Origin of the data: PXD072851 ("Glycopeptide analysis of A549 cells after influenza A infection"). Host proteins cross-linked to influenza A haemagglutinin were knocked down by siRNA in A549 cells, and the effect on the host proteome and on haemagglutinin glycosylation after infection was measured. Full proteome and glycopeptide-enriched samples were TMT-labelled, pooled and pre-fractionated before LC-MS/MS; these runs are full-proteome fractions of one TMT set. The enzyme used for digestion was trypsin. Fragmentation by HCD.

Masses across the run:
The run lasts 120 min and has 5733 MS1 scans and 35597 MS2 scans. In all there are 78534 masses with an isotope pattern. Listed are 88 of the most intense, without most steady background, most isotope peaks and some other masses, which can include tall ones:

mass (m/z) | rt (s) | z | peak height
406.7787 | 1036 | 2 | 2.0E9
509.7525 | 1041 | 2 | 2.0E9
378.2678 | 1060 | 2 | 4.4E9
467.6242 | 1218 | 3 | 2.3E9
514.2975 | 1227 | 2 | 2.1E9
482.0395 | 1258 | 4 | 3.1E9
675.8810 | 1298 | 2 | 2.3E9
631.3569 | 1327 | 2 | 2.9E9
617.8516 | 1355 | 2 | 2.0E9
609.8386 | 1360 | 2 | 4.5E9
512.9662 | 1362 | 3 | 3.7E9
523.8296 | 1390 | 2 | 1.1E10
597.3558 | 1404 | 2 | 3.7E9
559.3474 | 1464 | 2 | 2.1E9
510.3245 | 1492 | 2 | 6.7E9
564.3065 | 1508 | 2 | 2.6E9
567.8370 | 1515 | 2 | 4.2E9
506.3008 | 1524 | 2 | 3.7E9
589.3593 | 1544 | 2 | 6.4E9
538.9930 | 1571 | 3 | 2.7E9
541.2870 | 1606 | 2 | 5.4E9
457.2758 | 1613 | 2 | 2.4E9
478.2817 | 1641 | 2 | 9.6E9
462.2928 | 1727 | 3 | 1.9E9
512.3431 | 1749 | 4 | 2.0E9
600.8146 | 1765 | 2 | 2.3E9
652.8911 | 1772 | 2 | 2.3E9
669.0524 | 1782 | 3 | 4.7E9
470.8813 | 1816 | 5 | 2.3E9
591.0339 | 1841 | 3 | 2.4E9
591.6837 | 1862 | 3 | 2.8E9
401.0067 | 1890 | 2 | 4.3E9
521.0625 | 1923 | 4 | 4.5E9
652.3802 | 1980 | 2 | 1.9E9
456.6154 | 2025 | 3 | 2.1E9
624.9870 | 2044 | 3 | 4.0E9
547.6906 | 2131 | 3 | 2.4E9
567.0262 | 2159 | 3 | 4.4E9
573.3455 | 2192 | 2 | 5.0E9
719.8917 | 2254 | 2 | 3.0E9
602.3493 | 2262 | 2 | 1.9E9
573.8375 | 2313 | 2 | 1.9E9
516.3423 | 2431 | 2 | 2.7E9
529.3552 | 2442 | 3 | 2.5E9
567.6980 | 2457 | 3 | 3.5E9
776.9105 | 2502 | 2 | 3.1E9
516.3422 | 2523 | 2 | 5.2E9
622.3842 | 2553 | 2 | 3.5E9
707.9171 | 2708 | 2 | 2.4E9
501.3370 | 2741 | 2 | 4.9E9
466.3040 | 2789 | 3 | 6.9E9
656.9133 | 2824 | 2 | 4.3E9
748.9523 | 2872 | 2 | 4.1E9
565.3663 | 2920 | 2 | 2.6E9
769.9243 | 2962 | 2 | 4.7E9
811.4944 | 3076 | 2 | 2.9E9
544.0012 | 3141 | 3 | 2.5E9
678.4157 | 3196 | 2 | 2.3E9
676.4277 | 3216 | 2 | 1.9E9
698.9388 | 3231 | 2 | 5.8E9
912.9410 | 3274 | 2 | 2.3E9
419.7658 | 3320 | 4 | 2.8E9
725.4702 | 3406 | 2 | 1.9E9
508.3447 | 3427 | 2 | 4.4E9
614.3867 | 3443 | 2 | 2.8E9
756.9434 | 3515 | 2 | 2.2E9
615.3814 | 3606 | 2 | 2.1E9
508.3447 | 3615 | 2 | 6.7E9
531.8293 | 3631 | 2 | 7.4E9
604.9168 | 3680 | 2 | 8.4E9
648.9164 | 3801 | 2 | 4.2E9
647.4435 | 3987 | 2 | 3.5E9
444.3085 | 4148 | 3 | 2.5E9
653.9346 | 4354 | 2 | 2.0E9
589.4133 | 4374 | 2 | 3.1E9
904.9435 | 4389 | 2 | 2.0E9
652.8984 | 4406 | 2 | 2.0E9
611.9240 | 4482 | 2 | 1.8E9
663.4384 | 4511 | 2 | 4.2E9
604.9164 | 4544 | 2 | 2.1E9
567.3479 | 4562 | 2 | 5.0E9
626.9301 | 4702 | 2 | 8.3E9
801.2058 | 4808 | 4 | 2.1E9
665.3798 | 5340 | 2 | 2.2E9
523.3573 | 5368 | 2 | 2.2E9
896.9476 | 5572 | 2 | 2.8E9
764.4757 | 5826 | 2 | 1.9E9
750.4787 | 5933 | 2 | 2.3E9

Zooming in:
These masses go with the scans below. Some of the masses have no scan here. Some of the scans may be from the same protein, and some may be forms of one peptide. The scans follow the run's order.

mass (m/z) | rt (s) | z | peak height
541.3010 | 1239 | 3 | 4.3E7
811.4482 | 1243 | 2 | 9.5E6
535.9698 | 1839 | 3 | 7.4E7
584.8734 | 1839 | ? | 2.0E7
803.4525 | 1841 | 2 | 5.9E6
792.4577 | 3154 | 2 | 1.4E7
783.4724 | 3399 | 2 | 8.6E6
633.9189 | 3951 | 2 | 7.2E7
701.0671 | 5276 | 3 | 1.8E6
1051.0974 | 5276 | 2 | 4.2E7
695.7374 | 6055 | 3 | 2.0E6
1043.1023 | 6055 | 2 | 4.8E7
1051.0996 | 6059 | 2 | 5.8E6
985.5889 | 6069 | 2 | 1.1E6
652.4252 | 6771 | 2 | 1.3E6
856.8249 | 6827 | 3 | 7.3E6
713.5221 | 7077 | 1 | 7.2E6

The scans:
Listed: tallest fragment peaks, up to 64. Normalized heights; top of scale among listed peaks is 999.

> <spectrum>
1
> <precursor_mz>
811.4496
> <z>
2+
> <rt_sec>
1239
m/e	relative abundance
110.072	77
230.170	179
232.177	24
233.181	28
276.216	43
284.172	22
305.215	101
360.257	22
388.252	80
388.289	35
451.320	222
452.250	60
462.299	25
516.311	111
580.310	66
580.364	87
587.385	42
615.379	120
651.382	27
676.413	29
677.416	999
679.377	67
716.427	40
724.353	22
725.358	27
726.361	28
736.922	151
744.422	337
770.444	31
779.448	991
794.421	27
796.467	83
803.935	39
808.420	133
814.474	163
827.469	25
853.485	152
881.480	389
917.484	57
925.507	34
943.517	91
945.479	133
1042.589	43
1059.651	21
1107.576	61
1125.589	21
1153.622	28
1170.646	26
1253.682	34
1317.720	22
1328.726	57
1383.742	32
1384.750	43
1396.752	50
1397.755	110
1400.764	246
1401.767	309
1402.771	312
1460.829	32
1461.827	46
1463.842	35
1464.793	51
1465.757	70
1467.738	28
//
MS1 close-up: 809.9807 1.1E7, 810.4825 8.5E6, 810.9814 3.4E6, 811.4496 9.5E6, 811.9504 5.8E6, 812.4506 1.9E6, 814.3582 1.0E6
Candidate peptides:
* [TMTpro]-M[Oxidation]QVEHPEK[TMTpro], 99%
Fragment assignments:
110.072: immonium H
305.215: tag ion
451.320: y(1)
452.250: b(1)
516.311: b(2)-CH4SO
580.310: b(2)
580.364: y(2)
615.379: b(3)-CH4SO
651.382: a(3)
677.416: y(3)
679.377: b(3)
744.422: b(4)-CH4SO
779.448: parent-CH4SO²⁺
796.467: y(4)-H2O
808.420: b(4)
814.474: y(4)
881.480: b(5)-CH4SO
917.484: a(5)
925.507: y(5)-H2O
943.517: y(5)
945.479: b(5)
1042.589: y(6)
1107.576: b(7)-CH4SO
1153.622: y(7)-NH3
1170.646: y(7)

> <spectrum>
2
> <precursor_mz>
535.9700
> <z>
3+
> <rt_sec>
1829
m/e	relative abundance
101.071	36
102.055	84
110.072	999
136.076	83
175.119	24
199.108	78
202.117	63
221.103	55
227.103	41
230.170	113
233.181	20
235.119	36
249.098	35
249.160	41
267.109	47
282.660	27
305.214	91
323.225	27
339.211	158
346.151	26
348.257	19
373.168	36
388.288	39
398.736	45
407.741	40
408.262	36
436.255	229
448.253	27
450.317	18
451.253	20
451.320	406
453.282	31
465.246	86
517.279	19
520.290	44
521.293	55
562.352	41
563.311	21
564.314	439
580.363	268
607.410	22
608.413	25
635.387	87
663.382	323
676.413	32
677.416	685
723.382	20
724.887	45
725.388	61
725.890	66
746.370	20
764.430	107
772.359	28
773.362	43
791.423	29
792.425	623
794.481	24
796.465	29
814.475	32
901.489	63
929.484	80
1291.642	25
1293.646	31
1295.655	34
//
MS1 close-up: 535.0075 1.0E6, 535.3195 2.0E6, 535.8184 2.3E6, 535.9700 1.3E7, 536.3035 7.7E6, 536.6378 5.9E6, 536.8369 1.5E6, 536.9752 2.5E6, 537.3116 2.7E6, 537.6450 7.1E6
Against scan 1, the neutral mass is about 16.00 Da lighter. The peaks in common include that scan's y(1), y(2), y(3) and y(4). Shifted by that mass: scan 1's b(1) to 436.255, b(2) to 564.314, b(3) to 663.382, b(4) to 792.425, b(5) to 929.484.
Candidate peptides:
* [TMTpro]-MQVEHPEK[TMTpro], 99%
Fragment assignments:
101.071: immonium Q
102.055: immonium E
110.072: immonium H
199.108: int PE-CO
227.103: int PE
235.119: int HP
249.098: int EH-H2O
267.109: int EH
305.214: tag ion
339.211: y(3)²⁺
398.736: y(4)-H2O²⁺
407.741: y(4)²⁺
408.262: a(1)
436.255: b(1)
451.320: y(1)
465.246: b(5)²⁺
562.352: y(2)-H2O
564.314: b(2)
580.363: y(2)
635.387: a(3)
663.382: b(3)
677.416: y(3)
764.430: a(4)
792.425: b(4)
796.465: y(4)-H2O
814.475: y(4)
901.489: a(5)
929.484: b(5)

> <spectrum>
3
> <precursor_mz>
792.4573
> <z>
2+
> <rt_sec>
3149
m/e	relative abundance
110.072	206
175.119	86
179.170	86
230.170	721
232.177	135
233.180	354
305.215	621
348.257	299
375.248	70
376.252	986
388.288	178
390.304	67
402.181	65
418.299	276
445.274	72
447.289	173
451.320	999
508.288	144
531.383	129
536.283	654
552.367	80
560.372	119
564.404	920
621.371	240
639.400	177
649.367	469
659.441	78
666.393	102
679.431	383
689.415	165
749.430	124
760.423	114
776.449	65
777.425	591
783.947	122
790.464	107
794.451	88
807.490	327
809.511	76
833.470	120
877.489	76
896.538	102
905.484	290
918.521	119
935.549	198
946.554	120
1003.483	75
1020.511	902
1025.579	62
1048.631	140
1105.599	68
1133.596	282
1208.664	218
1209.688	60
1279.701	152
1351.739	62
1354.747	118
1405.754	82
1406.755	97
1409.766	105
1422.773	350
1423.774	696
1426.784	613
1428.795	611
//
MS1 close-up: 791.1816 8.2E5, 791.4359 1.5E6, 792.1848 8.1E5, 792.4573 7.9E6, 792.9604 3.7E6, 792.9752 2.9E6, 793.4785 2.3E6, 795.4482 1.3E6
Candidate peptides:
* [TMTpro]-AC[Carbamidomethyl]LQQDLK[TMTpro], 99%
Fragment assignments:
305.215: tag ion
348.257: a(1)
376.252: b(1)
402.181: int C[Carbamidomethyl]LQ
451.320: y(1)
508.288: a(2)
536.283: b(2)
564.404: y(2)
621.371: a(3)
649.367: b(3)
679.431: y(3)
749.430: a(4)
777.425: b(4)
783.947: parent-NH3²⁺
790.464: y(4)-NH3
807.490: y(4)
877.489: a(5)
905.484: b(5)
918.521: y(5)-NH3
935.549: y(5)
1003.483: b(6)-NH3
1020.511: b(6)
1048.631: y(6)
1105.599: a(7)
1133.596: b(7)
1208.664: y(7)
Likely also present: [TMTpro]-AALESGISTK[TMTpro] (2+), giving b(2) 447.289, y(2) 552.367, b(3) 560.372, y(3) 639.400, b(4) 689.415, b(5) 776.449, y(5) 809.511, b(6) 833.470, y(6) 896.538, b(7) 946.554, y(7) 1025.579

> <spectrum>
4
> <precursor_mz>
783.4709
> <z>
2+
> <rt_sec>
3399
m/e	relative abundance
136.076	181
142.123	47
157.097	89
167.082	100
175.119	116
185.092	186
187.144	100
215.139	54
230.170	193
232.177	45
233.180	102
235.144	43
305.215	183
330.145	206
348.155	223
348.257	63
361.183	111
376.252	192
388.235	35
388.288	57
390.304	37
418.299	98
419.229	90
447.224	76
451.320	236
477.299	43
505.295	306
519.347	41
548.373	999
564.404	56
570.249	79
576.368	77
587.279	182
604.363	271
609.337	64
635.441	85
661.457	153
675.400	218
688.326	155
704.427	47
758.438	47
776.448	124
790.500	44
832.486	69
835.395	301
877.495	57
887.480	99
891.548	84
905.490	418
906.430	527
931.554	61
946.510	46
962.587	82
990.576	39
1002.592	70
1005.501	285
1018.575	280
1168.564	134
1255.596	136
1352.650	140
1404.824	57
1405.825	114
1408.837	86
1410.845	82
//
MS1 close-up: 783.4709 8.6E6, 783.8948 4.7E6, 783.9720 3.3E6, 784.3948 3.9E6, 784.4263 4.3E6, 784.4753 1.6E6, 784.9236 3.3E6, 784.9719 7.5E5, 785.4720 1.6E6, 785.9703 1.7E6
Candidate peptides:
* [TMTpro]-AEVATELPK[TMTpro], 99%
Fragment assignments:
305.215: tag ion
348.257: a(1)
376.252: b(1)
451.320: y(1)
477.299: a(2)
505.295: b(2)
548.373: y(2)
576.368: a(3)
604.363: b(3)
661.457: y(3)
675.400: b(4)
758.438: b(5)-H2O
776.448: b(5)
790.500: y(4)
877.495: a(6)
887.480: b(6)-H2O
891.548: y(5)
905.490: b(6)
962.587: y(6)
990.576: a(7)
1018.575: b(7)

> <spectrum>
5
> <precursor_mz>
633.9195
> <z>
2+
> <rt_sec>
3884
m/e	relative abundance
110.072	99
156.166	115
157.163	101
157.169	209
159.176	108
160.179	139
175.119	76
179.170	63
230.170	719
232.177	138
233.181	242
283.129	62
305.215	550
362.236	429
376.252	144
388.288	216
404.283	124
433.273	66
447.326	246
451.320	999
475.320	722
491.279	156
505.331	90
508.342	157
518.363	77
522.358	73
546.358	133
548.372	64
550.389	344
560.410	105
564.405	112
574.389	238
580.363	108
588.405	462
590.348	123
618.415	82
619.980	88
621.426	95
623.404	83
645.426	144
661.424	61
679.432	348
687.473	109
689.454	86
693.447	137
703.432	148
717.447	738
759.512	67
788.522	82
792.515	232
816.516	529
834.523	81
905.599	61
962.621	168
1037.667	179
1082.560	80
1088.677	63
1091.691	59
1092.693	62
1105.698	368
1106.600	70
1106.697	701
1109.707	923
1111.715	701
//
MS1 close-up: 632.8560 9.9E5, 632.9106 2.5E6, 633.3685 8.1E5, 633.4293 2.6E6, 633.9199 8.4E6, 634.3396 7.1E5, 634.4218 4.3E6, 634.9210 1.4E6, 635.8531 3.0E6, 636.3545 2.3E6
Candidate peptides: unassigned

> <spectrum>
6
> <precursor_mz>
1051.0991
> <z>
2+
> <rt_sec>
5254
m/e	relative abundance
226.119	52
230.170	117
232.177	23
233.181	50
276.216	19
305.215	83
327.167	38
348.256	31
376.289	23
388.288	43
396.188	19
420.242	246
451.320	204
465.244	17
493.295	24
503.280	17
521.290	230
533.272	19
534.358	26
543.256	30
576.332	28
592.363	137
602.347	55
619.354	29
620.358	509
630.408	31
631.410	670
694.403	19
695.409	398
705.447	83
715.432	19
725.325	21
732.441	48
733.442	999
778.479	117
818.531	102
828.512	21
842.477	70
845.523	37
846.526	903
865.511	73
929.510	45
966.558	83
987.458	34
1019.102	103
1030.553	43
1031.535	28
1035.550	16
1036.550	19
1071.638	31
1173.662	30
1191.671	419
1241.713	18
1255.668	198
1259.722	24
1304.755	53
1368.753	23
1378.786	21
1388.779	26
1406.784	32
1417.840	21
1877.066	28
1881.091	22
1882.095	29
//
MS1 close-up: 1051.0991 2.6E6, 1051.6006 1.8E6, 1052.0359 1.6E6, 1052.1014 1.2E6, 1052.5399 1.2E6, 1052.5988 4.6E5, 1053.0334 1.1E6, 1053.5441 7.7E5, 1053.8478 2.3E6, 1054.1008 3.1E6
Candidate peptides:
* [TMTpro]-DTVLLPQTSFPM[Oxidation]K[TMTpro], 99%
Fragment assignments:
226.119: int PQ
305.215: tag ion
327.167: int PQT
420.242: b(1)
451.320: y(1)
493.295: a(2)
503.280: b(2)-H2O
521.290: b(2)
534.358: y(2)-CH4SO
592.363: a(3)
602.347: b(3)-H2O
620.358: b(3)
631.410: y(3)-CH4SO
695.409: y(3)
705.447: a(4)
715.432: b(4)-H2O
733.442: b(4)
778.479: y(4)-CH4SO
818.531: a(5)
828.512: b(5)-H2O
842.477: y(4)
846.526: b(5)
865.511: y(5)-CH4SO
929.510: y(5)
966.558: y(6)-CH4SO
1019.102: parent-CH4SO²⁺
1030.553: y(6)
1071.638: b(7)
1191.671: y(8)-CH4SO
1241.713: b(9)-H2O
1255.668: y(8)
1259.722: b(9)
1304.755: y(9)-CH4SO
1368.753: y(9)
1378.786: a(10)
1388.779: b(10)-H2O
1406.784: b(10)
1417.840: y(10)-CH4SO

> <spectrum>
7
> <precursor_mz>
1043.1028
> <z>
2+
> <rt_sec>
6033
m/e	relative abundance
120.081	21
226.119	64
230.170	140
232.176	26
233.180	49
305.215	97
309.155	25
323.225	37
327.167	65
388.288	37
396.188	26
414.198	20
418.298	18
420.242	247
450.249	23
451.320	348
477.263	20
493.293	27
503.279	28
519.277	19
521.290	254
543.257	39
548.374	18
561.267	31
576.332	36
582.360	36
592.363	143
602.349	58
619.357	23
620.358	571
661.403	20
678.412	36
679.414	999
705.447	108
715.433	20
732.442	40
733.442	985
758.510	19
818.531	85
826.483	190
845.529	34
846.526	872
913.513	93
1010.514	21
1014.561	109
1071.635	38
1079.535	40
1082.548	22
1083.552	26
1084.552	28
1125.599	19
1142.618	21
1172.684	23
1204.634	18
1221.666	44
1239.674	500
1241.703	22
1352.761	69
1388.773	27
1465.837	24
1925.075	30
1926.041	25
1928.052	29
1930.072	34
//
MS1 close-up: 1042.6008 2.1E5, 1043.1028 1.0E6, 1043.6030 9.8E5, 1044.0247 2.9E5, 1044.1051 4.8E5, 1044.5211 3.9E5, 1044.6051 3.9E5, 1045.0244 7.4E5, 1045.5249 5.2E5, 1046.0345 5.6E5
Compared with scan 6, this peptide measures about 15.99 Da lighter. The peaks in common include that scan's b(1), b(2), b(3), b(4), b(5), b(7) and y(1). Moved by the same mass: that scan's y(3) to 679.414, y(4) to 826.483, y(5) to 913.513, y(6) to 1014.561, y(8) to 1239.674.
Candidate peptides:
* [TMTpro]-DTVLLPQTSFPMK[TMTpro], 99%
Fragment assignments:
120.081: immonium F
226.119: int PQ
305.215: tag ion
309.155: int PQT-H2O
327.167: int PQT
414.198: int PQTS
420.242: b(1)
451.320: y(1)
493.293: a(2)
503.279: b(2)-H2O
521.290: b(2)
561.267: int PQTSF
582.360: y(2)
592.363: a(3)
602.349: b(3)-H2O
620.358: b(3)
661.403: y(3)-H2O
679.414: y(3)
705.447: a(4)
715.433: b(4)-H2O
733.442: b(4)
818.531: a(5)
826.483: y(4)
846.526: b(5)
913.513: y(5)
1014.561: y(6)
1071.635: b(7)
1125.599: y(7)-NH3
1142.618: y(7)
1172.684: b(8)
1221.666: y(8)-H2O
1239.674: y(8)
1241.703: b(9)-H2O
1352.761: y(9)
1388.773: b(10)-H2O
1465.837: y(10)

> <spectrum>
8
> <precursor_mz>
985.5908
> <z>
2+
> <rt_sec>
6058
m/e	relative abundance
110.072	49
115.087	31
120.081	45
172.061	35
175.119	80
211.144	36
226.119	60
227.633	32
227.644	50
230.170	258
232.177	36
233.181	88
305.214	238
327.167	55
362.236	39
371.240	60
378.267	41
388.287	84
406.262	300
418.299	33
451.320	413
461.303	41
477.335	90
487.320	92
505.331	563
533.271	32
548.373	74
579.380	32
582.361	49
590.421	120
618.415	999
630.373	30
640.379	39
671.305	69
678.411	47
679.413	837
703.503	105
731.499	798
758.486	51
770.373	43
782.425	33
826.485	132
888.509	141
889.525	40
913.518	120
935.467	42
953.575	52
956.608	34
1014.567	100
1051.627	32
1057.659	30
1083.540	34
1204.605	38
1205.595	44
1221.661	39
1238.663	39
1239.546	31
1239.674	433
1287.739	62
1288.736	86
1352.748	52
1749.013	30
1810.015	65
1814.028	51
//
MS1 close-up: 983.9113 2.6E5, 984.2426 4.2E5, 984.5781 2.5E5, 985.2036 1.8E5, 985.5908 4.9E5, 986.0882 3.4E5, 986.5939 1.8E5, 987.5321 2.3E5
Against scan 7, this peptide measures about 115.02 Da lighter. The peaks in common include that scan's y(1), y(2), y(3), y(4), y(5), y(6), y(8) and y(9). Shifted by that mass: scan 7's b(2) to 406.262 (b(1) here), b(3) to 505.331 (b(2) here), b(4) to 618.415 (b(3) here), b(5) to 731.499 (b(4) here), b(7) to 956.608 (b(6) here).
Candidate peptides:
* [TMTpro]-TVLLPQTSFPMK[TMTpro], 99%
Fragment assignments:
120.081: immonium F
211.144: int LP
226.119: int PQ
305.214: tag ion
327.167: int PQT
378.267: a(1)
406.262: b(1)
451.320: y(1)
477.335: a(2)
487.320: b(2)-H2O
505.331: b(2)
582.361: y(2)
590.421: a(3)
618.415: b(3)
679.413: y(3)
703.503: a(4)
731.499: b(4)
826.485: y(4)
913.518: y(5)
956.608: b(6)
1014.567: y(6)
1057.659: b(7)
1221.661: y(8)-H2O
1239.674: y(8)
1352.748: y(9)

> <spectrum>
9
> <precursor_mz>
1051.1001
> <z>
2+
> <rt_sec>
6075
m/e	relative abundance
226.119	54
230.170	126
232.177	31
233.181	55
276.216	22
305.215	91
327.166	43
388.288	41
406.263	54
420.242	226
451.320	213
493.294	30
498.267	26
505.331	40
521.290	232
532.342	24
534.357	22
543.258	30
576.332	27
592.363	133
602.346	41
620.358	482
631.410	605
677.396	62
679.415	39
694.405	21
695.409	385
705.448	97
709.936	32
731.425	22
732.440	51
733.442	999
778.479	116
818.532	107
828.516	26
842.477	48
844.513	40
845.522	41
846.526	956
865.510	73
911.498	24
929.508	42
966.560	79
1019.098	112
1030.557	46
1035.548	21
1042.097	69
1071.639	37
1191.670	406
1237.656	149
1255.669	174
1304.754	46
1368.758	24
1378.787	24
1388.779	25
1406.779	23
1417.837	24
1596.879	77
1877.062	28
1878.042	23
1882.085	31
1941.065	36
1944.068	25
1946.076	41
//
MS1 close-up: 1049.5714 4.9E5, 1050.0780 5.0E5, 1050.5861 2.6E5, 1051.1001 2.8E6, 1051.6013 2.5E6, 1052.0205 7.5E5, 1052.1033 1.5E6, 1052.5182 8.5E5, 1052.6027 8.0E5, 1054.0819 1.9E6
The same precursor as scan 6, but 14 min later. The peaks in common include that scan's b(10), y(1), y(3), y(4), y(5), y(6), y(8) and y(9).
Candidate peptides:
* [TMTpro]-DTVLLPQTSFPM[Oxidation]K[TMTpro], 99%
Fragment assignments:
226.119: int PQ
305.215: tag ion
327.166: int PQT
420.242: b(1)
451.320: y(1)
493.294: a(2)
521.290: b(2)
534.357: y(2)-CH4SO
592.363: a(3)
602.346: b(3)-H2O
620.358: b(3)
631.410: y(3)-CH4SO
677.396: y(3)-H2O
695.409: y(3)
705.448: a(4)
733.442: b(4)
778.479: y(4)-CH4SO
818.532: a(5)
828.516: b(5)-H2O
842.477: y(4)
846.526: b(5)
865.510: y(5)-CH4SO
911.498: y(5)-H2O
929.508: y(5)
966.560: y(6)-CH4SO
1019.098: parent-CH4SO²⁺
1030.557: y(6)
1042.097: parent-H2O²⁺
1071.639: b(7)
1191.670: y(8)-CH4SO
1237.656: y(8)-H2O
1255.669: y(8)
1304.754: y(9)-CH4SO
1368.758: y(9)
1378.787: a(10)
1388.779: b(10)-H2O
1406.779: b(10)
1417.837: y(10)-CH4SO

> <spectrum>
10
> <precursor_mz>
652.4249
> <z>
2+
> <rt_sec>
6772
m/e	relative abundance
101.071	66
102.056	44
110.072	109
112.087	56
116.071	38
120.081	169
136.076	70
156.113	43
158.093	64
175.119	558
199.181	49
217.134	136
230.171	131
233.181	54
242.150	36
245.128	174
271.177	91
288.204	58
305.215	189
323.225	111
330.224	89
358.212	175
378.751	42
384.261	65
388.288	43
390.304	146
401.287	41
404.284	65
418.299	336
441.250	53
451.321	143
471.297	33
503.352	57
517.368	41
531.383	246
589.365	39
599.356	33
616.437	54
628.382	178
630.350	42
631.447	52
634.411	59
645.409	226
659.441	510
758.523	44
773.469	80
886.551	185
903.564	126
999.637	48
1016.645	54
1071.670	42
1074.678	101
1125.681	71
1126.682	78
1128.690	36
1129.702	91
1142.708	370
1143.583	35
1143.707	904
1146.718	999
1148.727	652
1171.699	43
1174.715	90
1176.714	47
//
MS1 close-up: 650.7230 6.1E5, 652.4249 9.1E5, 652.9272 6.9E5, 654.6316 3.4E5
Candidate peptides:
* [TMTpro]-LLQPFLLR, 98%
Fragment assignments:
101.071: immonium Q
112.087: immonium R-NH3
120.081: immonium F
158.093: y(1)-NH3
175.119: y(1)
271.177: y(2)-NH3
288.204: y(2)
305.215: tag ion
358.212: int PFL
384.261: y(3)-NH3
390.304: a(1)
401.287: y(3)
418.299: b(1)
471.297: int PFLL
531.383: b(2)
628.382: y(5)-NH3
631.447: a(3)
645.409: y(5)
659.441: b(3)
773.469: y(6)
886.551: y(7)
903.564: b(5)
1016.645: b(6)

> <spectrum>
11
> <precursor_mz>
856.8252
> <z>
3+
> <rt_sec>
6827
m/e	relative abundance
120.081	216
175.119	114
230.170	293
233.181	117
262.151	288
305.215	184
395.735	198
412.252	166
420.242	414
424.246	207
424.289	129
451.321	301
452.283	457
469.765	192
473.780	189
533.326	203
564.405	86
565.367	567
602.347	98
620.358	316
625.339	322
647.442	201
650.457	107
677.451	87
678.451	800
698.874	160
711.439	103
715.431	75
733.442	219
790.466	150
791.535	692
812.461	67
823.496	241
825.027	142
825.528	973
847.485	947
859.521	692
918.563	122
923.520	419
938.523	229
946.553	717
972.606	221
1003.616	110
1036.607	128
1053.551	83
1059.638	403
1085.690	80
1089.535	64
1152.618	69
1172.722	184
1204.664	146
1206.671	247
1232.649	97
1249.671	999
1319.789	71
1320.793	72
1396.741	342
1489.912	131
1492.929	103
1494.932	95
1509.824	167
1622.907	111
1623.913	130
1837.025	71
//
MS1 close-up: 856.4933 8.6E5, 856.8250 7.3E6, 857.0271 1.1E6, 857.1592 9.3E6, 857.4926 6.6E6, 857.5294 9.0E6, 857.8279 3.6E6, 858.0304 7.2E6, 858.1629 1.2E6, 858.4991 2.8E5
Candidate peptides:
* [TMTpro]-DLSLGGVLLFPVDDK[TMTpro]ESR, 99%
Fragment assignments:
120.081: immonium F
175.119: y(1)
262.151: y(2)
305.215: tag ion
412.252: y(4)²⁺
420.242: b(1)
469.765: y(5)²⁺
533.326: b(2)
602.347: b(3)-H2O
620.358: b(3)
625.339: y(8)²⁺
698.874: y(9)²⁺
715.431: b(4)-H2O
733.442: b(4)
790.466: b(5)
823.496: y(4)
847.485: b(6)
918.563: a(7)
938.523: y(5)
946.553: b(7)
1053.551: y(6)
1059.638: b(8)
1152.618: y(7)
1172.722: b(9)
1232.649: y(8)-NH3
1249.671: y(8)
1319.789: b(10)
1320.793: b(10) isotope
1396.741: y(9)
1509.824: y(10)
1622.907: y(11)
1623.913: y(11) isotope
Likely also present: [TMTpro]-FLILPDM[Oxidation]LK[TMTpro] (2+), giving y(1) 451.321, y(2) 564.405, b(2) 565.367, b(3) 678.451, y(3) 711.439, b(4) 791.535, y(5) 923.520, b(6) 1003.616, y(6) 1036.607

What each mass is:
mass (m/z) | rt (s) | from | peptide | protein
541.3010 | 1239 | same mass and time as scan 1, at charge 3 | [TMTpro]-M[Oxidation]QVEHPEK[TMTpro] | COLGALT1
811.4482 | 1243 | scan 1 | [TMTpro]-M[Oxidation]QVEHPEK[TMTpro] | COLGALT1
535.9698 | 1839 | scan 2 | [TMTpro]-MQVEHPEK[TMTpro] | COLGALT1
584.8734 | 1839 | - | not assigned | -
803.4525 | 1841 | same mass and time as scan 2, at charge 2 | [TMTpro]-MQVEHPEK[TMTpro] | COLGALT1
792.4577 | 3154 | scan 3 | [TMTpro]-AC[Carbamidomethyl]LQQDLK[TMTpro] | CHD1L
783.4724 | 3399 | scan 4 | [TMTpro]-AEVATELPK[TMTpro] | CHD1L
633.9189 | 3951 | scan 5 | not assigned | -
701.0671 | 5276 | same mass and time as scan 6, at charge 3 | [TMTpro]-DTVLLPQTSFPM[Oxidation]K[TMTpro] | IARS2
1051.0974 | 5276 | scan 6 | [TMTpro]-DTVLLPQTSFPM[Oxidation]K[TMTpro] | IARS2
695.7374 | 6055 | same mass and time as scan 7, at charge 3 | [TMTpro]-DTVLLPQTSFPMK[TMTpro] | IARS2
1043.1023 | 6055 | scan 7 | [TMTpro]-DTVLLPQTSFPMK[TMTpro] | IARS2
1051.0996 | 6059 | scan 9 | [TMTpro]-DTVLLPQTSFPM[Oxidation]K[TMTpro] | IARS2
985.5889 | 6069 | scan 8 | [TMTpro]-TVLLPQTSFPMK[TMTpro] | IARS2
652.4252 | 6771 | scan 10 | [TMTpro]-LLQPFLLR | CHD1L
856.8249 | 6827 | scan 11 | [TMTpro]-DLSLGGVLLFPVDDK[TMTpro]ESR | CHD1L
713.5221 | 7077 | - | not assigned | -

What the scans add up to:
- Scans 3, 4, 10 and 11: 4 peptides of Chromodomain-helicase-DNA-binding protein 1-like (CHD1L, Q86WJ1). These scans cover residues 134-141, 253-260, 264-272 and 774-791 of its 897 residues.
- Scans 6, 7, 8 and 9: 2 peptides of Isoleucine--tRNA ligase, mitochondrial (IARS2, Q9NSE4). These scans cover residues 62-74 of its 1012 residues.